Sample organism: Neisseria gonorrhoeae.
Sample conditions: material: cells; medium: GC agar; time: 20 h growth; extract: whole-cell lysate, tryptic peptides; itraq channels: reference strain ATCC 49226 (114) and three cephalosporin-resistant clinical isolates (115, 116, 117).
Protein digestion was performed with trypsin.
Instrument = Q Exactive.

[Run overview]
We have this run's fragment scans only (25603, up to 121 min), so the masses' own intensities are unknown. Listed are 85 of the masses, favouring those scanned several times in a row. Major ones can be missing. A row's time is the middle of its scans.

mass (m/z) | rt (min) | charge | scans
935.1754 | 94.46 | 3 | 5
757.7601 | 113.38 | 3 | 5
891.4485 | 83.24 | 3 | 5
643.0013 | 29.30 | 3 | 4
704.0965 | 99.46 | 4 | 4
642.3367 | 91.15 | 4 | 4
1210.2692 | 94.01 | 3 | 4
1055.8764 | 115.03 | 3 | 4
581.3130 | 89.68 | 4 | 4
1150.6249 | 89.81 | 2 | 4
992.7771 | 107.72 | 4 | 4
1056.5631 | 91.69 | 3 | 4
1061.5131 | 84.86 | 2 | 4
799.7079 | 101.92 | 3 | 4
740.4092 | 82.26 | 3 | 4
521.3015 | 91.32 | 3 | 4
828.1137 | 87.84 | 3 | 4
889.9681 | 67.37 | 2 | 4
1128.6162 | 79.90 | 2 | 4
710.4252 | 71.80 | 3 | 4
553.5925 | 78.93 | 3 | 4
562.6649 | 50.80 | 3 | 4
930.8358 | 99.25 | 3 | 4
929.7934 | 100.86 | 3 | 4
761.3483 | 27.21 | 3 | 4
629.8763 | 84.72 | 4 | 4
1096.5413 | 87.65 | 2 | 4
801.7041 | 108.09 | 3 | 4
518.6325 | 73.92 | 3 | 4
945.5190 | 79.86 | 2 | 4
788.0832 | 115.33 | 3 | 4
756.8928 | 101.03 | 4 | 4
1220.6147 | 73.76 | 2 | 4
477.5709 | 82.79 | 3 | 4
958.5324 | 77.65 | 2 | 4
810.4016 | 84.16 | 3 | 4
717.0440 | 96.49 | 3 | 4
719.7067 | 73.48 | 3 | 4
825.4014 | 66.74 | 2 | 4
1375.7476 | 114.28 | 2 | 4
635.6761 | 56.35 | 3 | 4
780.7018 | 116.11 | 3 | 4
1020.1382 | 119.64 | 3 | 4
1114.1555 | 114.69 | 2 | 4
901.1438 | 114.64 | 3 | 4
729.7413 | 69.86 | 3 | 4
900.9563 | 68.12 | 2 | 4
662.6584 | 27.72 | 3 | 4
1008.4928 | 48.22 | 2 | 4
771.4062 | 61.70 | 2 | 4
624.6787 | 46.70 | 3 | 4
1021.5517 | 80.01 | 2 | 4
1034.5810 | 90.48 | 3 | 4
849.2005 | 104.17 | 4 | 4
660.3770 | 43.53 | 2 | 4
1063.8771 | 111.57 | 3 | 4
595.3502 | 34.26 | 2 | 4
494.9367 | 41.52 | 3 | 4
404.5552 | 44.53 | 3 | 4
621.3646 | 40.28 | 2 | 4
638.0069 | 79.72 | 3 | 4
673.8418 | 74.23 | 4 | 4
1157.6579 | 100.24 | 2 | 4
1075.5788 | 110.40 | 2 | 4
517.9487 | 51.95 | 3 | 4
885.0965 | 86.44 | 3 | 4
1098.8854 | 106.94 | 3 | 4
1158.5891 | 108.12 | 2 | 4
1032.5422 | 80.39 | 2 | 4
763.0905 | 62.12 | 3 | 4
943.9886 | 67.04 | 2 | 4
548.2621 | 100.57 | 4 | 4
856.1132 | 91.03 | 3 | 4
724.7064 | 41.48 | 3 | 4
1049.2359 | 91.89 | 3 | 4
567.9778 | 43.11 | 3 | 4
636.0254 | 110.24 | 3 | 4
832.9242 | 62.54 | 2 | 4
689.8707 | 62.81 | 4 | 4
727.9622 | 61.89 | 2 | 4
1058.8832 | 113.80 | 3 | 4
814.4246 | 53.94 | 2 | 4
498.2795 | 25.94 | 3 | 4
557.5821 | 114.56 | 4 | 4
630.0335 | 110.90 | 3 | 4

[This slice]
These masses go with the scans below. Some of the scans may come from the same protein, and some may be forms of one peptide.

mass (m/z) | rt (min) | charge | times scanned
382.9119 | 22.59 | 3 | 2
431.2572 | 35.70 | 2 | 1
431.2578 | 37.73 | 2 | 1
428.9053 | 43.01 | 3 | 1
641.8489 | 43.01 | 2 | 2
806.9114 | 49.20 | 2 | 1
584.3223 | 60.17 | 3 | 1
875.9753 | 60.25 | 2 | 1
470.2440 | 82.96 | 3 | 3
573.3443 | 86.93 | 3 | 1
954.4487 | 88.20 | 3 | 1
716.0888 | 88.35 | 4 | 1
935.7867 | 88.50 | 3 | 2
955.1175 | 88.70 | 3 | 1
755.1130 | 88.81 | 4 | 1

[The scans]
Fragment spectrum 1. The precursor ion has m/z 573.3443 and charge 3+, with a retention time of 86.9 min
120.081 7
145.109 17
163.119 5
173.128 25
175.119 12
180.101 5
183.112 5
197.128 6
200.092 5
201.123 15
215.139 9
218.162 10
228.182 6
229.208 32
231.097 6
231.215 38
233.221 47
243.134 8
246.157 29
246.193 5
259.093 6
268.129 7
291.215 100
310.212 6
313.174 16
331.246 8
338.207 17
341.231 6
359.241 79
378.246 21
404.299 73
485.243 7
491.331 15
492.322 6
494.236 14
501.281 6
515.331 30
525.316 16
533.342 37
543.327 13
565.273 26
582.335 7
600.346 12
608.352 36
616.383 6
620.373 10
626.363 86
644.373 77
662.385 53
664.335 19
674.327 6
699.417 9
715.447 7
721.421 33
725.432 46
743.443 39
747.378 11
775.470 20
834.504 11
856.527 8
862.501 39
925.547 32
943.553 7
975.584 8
Annotated peaks:
y1	291.215
y2	404.299
y3	533.342
y4	662.385
y5	775.470
y6	862.501
y7	975.584
b1	246.157
b2	359.241
b4	543.327
b5	644.373
b6	743.443
b7	856.527
b8	943.553
y3-H2O	515.331
b2-H2O	341.231
b4-H2O	525.316
b5-H2O	626.363
b6-H2O	725.432
b8-H2O	925.547
a1	218.162
a2	331.246
a6	715.447
internal TV-CO	173.128
internal TV-H2O	183.112
internal TV	201.123
internal LE-CO	215.139
internal EE-CO	231.097
internal LE	243.134
internal EE	259.093
intact tag	145.109
ID: [+144.1021]-TIPSTVLSLEELK[+144.1021] 99%
From: Twitching motility protein (pilT, Q06581)

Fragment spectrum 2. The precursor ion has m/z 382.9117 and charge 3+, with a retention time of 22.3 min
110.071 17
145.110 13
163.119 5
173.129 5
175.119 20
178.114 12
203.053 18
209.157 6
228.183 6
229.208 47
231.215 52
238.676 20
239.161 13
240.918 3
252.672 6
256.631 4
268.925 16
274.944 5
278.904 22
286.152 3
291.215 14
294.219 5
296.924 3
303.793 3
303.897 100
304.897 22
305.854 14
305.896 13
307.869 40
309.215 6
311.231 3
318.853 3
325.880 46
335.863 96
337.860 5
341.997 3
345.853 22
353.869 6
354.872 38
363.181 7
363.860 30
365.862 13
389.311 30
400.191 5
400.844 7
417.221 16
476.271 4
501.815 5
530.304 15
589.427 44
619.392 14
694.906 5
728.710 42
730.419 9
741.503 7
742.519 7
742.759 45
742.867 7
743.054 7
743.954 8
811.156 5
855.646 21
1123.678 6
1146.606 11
Annotated peaks:
y1	175.119
y3	417.221
y4	530.304
y6	730.419
b1++	209.157
b2++	252.672
b3++	309.215
y2-NH3	286.152
y3-NH3	400.191
a1	389.311
a3	589.427
intact tag	145.110
ID: [+144.1021]-K[+144.1021]SLINQR 90%
From: Twitching motility protein (pilT, Q06581)

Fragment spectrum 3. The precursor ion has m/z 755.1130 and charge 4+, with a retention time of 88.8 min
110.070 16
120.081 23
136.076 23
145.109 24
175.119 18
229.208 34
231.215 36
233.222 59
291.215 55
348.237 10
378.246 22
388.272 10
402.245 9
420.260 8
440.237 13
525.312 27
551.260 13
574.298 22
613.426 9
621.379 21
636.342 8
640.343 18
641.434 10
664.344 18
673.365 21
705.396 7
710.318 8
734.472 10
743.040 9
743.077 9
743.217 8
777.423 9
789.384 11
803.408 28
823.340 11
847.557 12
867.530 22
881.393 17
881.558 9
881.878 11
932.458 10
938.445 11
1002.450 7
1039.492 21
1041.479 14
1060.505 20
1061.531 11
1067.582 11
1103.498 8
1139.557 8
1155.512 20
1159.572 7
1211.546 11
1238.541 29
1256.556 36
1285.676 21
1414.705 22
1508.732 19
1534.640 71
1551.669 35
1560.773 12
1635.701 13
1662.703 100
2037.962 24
Annotated peaks:
y1	175.119
y3	440.237
y8	1002.450
y9	1103.498
b4	641.434
b6	867.530
b10	1285.676
b11	1414.705
y8-CH4SO	938.445
y9-CH4SO	1039.492
b8-H2O	1067.582
a4	613.426
Imm-H	110.070
intact tag	145.109
ID: [+144.1021]-RINLPEMSAEEVGNMVTSVM[+15.9949]NDHQR 90%
From: Twitching motility protein (pilT, Q06581)

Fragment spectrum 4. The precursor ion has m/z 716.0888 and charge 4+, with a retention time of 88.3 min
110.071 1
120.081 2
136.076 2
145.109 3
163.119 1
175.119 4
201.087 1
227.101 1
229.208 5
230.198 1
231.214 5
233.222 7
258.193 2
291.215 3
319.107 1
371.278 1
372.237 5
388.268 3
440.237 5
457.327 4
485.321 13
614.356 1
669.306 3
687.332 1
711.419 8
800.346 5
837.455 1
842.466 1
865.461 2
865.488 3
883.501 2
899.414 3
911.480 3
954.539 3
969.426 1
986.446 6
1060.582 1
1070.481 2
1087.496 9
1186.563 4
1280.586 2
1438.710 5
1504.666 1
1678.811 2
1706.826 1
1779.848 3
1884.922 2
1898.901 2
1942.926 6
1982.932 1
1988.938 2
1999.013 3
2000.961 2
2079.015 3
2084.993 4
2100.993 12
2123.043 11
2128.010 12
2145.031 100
Against scan 3, this peptide measures about 156.10 Da lighter. Recurring here: scan 3's y1 and y3. Moved by the same mass: that scan's b6 to 711.419 (b5 here).
Annotated peaks:
y1	175.119
y3	440.237
y5	669.306
y6	800.346
y7	899.414
y8	986.446
y9	1087.496
y10	1186.563
y13	1504.666
b1	258.193
b2	372.237
b3	485.321
b5	711.419
y8-NH3	969.426
b7-H2O	911.480
a1	230.198
a3	457.327
internal GNM[+15.9949]	319.107
Imm-H	110.071
intact tag	145.109
ID: [+144.1021]-INLPEMSAEEVGNM[+15.9949]VTSVMNDHQR 99%
From: Twitching motility protein (pilT, Q06581)

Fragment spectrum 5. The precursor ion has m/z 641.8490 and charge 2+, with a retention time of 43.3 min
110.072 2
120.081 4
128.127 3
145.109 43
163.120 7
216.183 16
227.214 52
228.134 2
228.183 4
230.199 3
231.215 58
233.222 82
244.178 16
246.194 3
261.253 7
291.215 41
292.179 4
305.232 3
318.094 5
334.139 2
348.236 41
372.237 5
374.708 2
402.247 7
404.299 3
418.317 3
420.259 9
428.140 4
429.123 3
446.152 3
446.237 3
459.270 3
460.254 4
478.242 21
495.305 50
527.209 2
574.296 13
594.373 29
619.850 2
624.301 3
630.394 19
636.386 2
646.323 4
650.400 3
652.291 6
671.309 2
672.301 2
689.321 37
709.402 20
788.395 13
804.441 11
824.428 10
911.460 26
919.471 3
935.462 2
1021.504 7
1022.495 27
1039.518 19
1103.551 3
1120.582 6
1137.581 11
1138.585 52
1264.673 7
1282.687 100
Annotated peaks:
y1	291.215
y2	348.236
y3	495.305
y4	594.373
y5	709.402
y6	824.428
y7	911.460
y8	1039.518
b1	244.178
b2	372.237
b3	459.270
b4	574.296
b5	689.321
b6	788.395
b7	935.462
y8-H2O	1021.504
y8-NH3	1022.495
b5-H2O	671.309
b5-NH3	672.301
a1	216.183
p	1282.687
internal SDD	318.094
internal QSDD	446.152
Imm-F	120.081
intact tag	145.109
ID: [+144.1021]-VQSDDVFGK[+144.1021] 99%
From: DNA topoisomerase 4 subunit B (parE, A0A1D3EDC4)

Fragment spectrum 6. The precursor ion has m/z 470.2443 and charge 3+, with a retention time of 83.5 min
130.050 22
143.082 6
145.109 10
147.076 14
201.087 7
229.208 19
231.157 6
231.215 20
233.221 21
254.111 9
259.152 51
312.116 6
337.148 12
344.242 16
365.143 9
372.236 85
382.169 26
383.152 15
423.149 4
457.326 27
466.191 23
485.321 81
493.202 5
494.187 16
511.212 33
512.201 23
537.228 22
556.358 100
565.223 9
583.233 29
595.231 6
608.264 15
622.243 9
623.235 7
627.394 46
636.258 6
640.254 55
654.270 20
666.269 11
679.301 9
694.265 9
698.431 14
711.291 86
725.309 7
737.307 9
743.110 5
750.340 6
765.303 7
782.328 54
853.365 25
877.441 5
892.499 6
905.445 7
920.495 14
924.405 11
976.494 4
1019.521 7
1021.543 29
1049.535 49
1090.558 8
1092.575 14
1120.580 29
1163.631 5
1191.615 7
Annotated peaks: no assignments
ID: not identified

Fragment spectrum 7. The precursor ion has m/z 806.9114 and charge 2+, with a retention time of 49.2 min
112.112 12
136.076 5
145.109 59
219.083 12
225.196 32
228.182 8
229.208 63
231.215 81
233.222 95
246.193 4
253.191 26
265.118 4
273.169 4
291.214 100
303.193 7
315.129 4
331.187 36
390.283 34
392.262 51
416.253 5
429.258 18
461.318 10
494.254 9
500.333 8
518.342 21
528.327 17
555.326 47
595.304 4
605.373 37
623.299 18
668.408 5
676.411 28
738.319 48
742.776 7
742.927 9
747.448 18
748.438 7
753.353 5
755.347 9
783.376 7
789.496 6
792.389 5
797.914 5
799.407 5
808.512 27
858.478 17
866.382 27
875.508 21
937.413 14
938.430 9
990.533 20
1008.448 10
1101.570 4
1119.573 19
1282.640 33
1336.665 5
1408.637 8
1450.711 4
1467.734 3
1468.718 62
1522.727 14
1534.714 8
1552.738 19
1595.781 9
Annotated peaks:
y1	291.214
y2	390.283
y3	461.318
y4	518.342
y5	605.373
y6	676.411
y7	747.448
y8	875.508
y9	990.533
y10	1119.573
y11	1282.640
b1	331.187
b2	494.254
b3	623.299
b4	738.319
b5	866.382
b6	937.413
b7	1008.448
y4-H2O	500.333
y8-NH3	858.478
y8-H2O++	429.258
y10-H2O	1101.570
a1	303.193
a3	595.304
p-H2O++	797.914
internal DQA	315.129
Imm-Y	136.076
intact tag	145.109
ID: [+144.1021]-WYEDQAASGAVK[+144.1021] 99%
From: Res (ESCNG_190025, D5K9G9)

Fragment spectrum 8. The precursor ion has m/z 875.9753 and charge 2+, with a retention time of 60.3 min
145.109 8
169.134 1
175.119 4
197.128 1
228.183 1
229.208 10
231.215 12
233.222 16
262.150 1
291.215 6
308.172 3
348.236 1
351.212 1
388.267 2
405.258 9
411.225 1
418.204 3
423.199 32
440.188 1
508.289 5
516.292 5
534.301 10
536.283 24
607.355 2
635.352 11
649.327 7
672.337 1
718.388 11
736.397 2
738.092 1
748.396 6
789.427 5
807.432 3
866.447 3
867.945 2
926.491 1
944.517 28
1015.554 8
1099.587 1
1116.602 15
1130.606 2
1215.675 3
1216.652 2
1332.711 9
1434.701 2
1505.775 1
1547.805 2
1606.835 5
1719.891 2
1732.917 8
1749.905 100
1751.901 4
Annotated peaks:
y1	291.215
y2	405.258
y3	534.301
y4	649.327
y5	748.396
y7	944.517
y8	1015.554
y9	1116.602
y10	1215.675
b1	308.172
b2	423.199
b3	536.283
b4	635.352
b5	736.397
b6	807.432
y3-H2O	516.292
b5-H2O	718.388
b6-H2O	789.427
a4	607.355
internal PV-CO	169.134
internal PV	197.128
internal PVVD	411.225
intact tag	145.109
ID: [+144.1021]-YDLVTAPVVDENK[+144.1021] 99%
From: Magnesium transporter MgtE (ESCNG_260015, A0AB74EEA9)

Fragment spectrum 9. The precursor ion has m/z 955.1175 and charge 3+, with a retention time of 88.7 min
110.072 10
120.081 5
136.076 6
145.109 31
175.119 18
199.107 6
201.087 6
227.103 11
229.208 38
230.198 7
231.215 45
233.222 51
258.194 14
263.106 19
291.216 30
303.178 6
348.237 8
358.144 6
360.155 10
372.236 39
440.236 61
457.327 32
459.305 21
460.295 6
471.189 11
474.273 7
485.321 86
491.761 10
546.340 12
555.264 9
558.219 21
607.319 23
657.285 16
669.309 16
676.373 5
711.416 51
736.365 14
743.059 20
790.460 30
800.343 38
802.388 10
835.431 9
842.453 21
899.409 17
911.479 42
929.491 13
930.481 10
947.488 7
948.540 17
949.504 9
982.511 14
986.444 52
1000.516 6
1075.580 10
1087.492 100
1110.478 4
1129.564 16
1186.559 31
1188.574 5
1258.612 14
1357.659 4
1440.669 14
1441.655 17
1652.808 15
Annotated peaks:
y1	175.119
y2	303.178
y3	440.236
y4	555.264
y5	669.309
y6	800.343
y7	899.409
y8	986.444
y9	1087.492
y10	1186.559
b1	258.194
b2	372.236
b3	485.321
b5	711.416
b6	842.453
b7	929.491
b8	1000.516
b9	1129.564
b10	1258.612
b11	1357.659
y13-CH4SO	1440.669
b7-H2O	911.479
b8-H2O	982.511
a1	230.198
a3	457.327
internal PE-CO	199.107
internal AE	201.087
internal PE	227.103
internal PEM	358.144
Imm-H	110.072
intact tag	145.109
ID: [+144.1021]-INLPEMSAEEVGNM[+15.9949]VTSVMNDHQR as its M+2 isotope 95%
From: Twitching motility protein (pilT, Q06581)

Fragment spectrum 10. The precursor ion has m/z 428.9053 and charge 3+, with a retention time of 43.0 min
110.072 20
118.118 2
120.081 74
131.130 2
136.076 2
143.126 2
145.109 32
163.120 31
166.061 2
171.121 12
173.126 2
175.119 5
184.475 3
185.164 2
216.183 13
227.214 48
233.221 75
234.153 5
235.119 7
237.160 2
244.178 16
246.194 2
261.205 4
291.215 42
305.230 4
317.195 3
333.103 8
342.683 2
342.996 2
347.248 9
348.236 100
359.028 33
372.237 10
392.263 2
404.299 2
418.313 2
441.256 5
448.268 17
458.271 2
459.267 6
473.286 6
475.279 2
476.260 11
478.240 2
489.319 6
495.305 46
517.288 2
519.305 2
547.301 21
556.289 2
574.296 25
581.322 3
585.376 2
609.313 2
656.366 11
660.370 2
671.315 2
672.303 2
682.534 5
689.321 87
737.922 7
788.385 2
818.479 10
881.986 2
Annotated peaks:
y1	291.215
y2	348.236
y3	495.305
b1	244.178
b2	372.237
b3	459.267
b4	574.296
b5	689.321
b6	788.385
b3-H2O	441.256
b4-H2O	556.289
b5-H2O	671.315
a1	216.183
Imm-F	120.081
intact tag	145.109
ID: [+144.1021]-VQSDDVFGK[+144.1021] as its M+2 isotope 99%
From: DNA topoisomerase 4 subunit B (parE, A0A1D3EDC4)

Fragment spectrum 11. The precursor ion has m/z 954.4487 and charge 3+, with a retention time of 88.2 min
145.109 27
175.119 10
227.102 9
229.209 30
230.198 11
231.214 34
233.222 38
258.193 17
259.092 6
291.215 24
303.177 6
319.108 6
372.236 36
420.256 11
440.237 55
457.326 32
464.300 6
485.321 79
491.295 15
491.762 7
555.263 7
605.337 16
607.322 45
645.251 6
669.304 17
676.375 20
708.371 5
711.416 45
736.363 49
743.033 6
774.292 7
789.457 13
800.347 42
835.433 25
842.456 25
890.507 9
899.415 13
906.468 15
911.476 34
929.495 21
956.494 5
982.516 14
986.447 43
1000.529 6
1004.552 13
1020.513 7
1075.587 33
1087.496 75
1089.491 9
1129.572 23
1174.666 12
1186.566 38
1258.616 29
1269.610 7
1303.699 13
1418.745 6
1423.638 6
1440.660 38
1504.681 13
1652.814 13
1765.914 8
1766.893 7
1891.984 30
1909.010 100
Same neutral mass as scan 4, at another charge and at about the same time. Shared peaks include scan 4's y1, y3, y5, y6, y7, y8, y9 and y10.
Annotated peaks:
y1	175.119
y2	303.177
y3	440.237
y4	555.263
y5	669.304
y6	800.347
y7	899.415
y8	986.447
y9	1087.496
y10	1186.566
b1	258.193
b2	372.236
b3	485.321
b5	711.416
b6	842.456
b7	929.495
b8	1000.529
b9	1129.572
b10	1258.616
y13-CH4SO	1440.660
b7-H2O	911.476
b8-H2O	982.516
a1	230.198
a3	457.326
internal PE	227.102
internal EE	259.092
internal GNM[+15.9949]	319.108
internal PEMSAE	645.251
intact tag	145.109
ID: [+144.1021]-INLPEMSAEEVGNM[+15.9949]VTSVMNDHQR 99%
From: Twitching motility protein (pilT, Q06581)

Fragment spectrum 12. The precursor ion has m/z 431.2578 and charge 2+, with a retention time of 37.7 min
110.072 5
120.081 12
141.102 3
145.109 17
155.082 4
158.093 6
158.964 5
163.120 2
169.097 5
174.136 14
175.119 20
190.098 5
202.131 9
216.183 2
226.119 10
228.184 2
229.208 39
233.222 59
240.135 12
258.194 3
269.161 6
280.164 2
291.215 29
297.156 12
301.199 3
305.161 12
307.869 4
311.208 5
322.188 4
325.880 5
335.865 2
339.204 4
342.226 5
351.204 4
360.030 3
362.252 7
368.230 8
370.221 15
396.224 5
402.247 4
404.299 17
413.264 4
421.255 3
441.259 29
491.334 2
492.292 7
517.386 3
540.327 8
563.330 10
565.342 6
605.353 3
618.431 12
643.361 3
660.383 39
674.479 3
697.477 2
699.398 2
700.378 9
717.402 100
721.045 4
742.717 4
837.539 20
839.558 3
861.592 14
Annotated peaks:
y1	175.119
y2	322.188
y3	421.255
y4	492.292
y5	563.330
y6	660.383
b1	202.131
b3	370.221
b4	441.259
b5	540.327
y1-NH3	158.093
y2-NH3	305.161
y6-NH3	643.361
a1	174.136
a3	342.226
a4	413.264
internal PAA	240.135
internal PAAV	339.204
Imm-F	120.081
intact tag	145.109
ID: [+144.1021]-GPAAVFR 99%
From: Twitching motility protein (pilT, Q06581)

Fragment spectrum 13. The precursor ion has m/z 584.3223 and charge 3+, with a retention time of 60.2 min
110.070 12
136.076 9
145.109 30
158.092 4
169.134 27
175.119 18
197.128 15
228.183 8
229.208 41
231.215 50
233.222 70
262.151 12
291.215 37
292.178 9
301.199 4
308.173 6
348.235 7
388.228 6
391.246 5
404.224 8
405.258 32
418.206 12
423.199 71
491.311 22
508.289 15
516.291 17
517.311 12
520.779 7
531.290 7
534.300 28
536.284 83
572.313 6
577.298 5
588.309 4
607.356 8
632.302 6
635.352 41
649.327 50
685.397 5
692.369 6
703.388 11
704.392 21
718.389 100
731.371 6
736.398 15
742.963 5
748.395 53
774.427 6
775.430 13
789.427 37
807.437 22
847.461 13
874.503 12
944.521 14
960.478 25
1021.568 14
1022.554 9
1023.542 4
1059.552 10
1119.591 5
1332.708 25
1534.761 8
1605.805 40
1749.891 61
Same neutral mass as scan 8, at another charge and at about the same time. The peaks in common include that scan's b5, b6, y1, y2, y3, y4, y5 and y7.
Annotated peaks:
y1	291.215
y2	405.258
y3	534.300
y4	649.327
y5	748.395
y6	847.461
y7	944.521
b1	308.173
b2	423.199
b3	536.284
b4	635.352
b5	736.398
b6	807.437
y2-NH3	388.228
y3-H2O	516.291
y4-NH3	632.302
y5-NH3	731.371
b5-H2O	718.389
b6-H2O	789.427
a4	607.356
internal PV-CO	169.134
internal PV	197.128
Imm-Y	136.076
intact tag	145.109
ID: [+144.1021]-YDLVTAPVVDENK[+144.1021] 99%
From: Magnesium transporter MgtE (ESCNG_260015, A0AB74EEA9)

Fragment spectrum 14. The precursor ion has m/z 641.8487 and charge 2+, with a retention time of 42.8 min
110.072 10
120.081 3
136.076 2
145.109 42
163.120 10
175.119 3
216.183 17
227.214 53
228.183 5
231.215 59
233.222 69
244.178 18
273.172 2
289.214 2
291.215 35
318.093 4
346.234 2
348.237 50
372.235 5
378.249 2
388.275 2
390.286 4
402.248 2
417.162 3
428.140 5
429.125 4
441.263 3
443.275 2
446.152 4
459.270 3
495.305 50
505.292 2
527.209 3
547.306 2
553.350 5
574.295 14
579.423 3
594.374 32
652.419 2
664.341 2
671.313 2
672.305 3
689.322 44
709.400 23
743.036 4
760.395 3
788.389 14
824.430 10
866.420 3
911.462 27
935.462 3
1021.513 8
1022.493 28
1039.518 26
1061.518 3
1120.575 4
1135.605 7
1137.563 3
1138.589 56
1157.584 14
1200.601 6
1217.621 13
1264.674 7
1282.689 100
Same precursor as scan 5. Recurring here: scan 5's y1, y2, y3, y4, y5, y6, y7 and y8.
Annotated peaks:
y1	291.215
y2	348.237
y3	495.305
y4	594.374
y5	709.400
y6	824.430
y7	911.462
y8	1039.518
b1	244.178
b2	372.235
b3	459.270
b4	574.295
b5	689.322
b6	788.389
b7	935.462
y8-H2O	1021.513
y8-NH3	1022.493
b3-H2O	441.263
b5-H2O	671.313
a1	216.183
a6	760.395
p	1282.689
internal SDD	318.093
internal SDDV	417.162
internal QSDD	446.152
Imm-F	120.081
intact tag	145.109
ID: [+144.1021]-VQSDDVFGK[+144.1021] 99%
From: DNA topoisomerase 4 subunit B (parE, A0A1D3EDC4)

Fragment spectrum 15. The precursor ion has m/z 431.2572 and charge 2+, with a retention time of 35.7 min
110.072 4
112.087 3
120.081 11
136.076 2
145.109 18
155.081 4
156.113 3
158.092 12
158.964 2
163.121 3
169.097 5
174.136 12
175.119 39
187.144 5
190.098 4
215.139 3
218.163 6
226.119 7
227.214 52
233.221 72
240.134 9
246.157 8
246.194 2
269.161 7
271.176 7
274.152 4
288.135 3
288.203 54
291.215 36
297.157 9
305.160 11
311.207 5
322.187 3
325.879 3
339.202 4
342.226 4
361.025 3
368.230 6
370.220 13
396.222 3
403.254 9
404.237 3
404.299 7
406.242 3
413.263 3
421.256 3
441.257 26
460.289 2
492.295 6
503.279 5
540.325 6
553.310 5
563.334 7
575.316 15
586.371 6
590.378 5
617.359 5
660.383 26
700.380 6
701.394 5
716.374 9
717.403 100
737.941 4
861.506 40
Same precursor as scan 12, but 2 min earlier. The peaks in common include scan 12's b4, b5, y1, y2, y3, y4, y5 and y6.
Annotated peaks:
y1	175.119
y2	322.187
y3	421.256
y4	492.295
y5	563.334
y6	660.383
b3	370.220
b4	441.257
b5	540.325
y1-NH3	158.092
y2-NH3	305.160
a1	174.136
a3	342.226
a4	413.263
p	861.506
internal PAA	240.134
internal PAAV	339.202
Imm-R-NH3	112.087
Imm-F	120.081
intact tag	145.109
ID: [+144.1021]-GPAAVFR 99%
From: Twitching motility protein (pilT, Q06581)

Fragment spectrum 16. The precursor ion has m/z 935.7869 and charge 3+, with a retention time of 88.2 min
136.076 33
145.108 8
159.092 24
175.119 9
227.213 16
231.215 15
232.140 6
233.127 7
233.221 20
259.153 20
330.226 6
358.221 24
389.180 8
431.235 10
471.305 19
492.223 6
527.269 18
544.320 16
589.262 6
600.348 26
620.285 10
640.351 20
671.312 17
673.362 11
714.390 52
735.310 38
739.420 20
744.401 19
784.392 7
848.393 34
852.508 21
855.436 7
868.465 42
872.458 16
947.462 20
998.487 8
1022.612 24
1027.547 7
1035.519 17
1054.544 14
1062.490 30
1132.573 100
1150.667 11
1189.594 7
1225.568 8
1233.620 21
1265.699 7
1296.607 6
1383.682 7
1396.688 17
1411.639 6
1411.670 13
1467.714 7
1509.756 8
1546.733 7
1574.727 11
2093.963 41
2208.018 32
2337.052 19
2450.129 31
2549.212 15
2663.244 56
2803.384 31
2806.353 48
Annotated peaks: no assignments
ID: unidentified

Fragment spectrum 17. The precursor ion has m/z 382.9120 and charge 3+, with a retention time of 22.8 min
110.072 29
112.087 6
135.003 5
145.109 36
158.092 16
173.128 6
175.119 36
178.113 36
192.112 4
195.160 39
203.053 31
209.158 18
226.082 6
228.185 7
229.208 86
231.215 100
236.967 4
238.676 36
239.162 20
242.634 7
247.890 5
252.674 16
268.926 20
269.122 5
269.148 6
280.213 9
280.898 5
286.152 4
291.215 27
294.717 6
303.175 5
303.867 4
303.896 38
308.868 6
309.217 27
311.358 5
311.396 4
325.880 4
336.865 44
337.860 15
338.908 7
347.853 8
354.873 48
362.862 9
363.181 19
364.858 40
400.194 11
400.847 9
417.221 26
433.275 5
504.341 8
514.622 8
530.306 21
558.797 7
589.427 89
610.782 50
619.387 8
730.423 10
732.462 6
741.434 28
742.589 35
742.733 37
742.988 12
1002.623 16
The same precursor as scan 2. Recurring here: that scan's b1++, b2++, b3++, y1, y3, y4 and y6.
Annotated peaks:
y1	175.119
y2	303.175
y3	417.221
y4	530.306
y6	730.423
b1++	209.158
b2	504.341
b2++	252.674
b3++	309.217
y1-NH3	158.092
y2-NH3	286.152
y3-NH3	400.194
a3	589.427
Imm-R-NH3	112.087
intact tag	145.109
ID: [+144.1021]-K[+144.1021]SLINQR 99%
From: Twitching motility protein (pilT, Q06581)

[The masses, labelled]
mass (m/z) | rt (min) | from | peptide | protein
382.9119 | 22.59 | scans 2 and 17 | [+144.1021]-K[+144.1021]SLINQR | pilT
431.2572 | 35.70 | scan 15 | [+144.1021]-GPAAVFR | pilT
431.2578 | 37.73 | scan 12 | [+144.1021]-GPAAVFR | pilT
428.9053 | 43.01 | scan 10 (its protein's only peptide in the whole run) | [+144.1021]-VQSDDVFGK[+144.1021] as its M+2 isotope | parE (rests on one peptide)
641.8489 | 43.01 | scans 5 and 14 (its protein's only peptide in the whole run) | [+144.1021]-VQSDDVFGK[+144.1021] | parE (rests on one peptide)
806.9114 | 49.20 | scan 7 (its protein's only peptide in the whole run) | [+144.1021]-WYEDQAASGAVK[+144.1021] | Res (D5K9G9) (rests on one peptide)
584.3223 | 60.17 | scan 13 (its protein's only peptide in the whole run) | [+144.1021]-YDLVTAPVVDENK[+144.1021] | Magnesium transporter MgtE (A0AB74EEA9) (rests on one peptide)
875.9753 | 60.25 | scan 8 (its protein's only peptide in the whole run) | [+144.1021]-YDLVTAPVVDENK[+144.1021] | Magnesium transporter MgtE (A0AB74EEA9) (rests on one peptide)
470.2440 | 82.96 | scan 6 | unassigned | -
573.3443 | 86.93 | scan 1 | [+144.1021]-TIPSTVLSLEELK[+144.1021] | pilT
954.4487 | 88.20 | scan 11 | [+144.1021]-INLPEMSAEEVGNM[+15.9949]VTSVMNDHQR | pilT
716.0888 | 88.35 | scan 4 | [+144.1021]-INLPEMSAEEVGNM[+15.9949]VTSVMNDHQR | pilT
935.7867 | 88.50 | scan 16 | unassigned | -
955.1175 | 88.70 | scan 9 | [+144.1021]-INLPEMSAEEVGNM[+15.9949]VTSVMNDHQR as its M+2 isotope | pilT
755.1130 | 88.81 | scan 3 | [+144.1021]-RINLPEMSAEEVGNMVTSVM[+15.9949]NDHQR | pilT

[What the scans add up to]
- Scans 1, 2, 3, 4, 9, 11, 12, 15 and 17: 5 peptides of Twitching motility protein (pilT, Q06581). These scans cover residues 63-87, 118-137 and 197-203 of its 374 residues.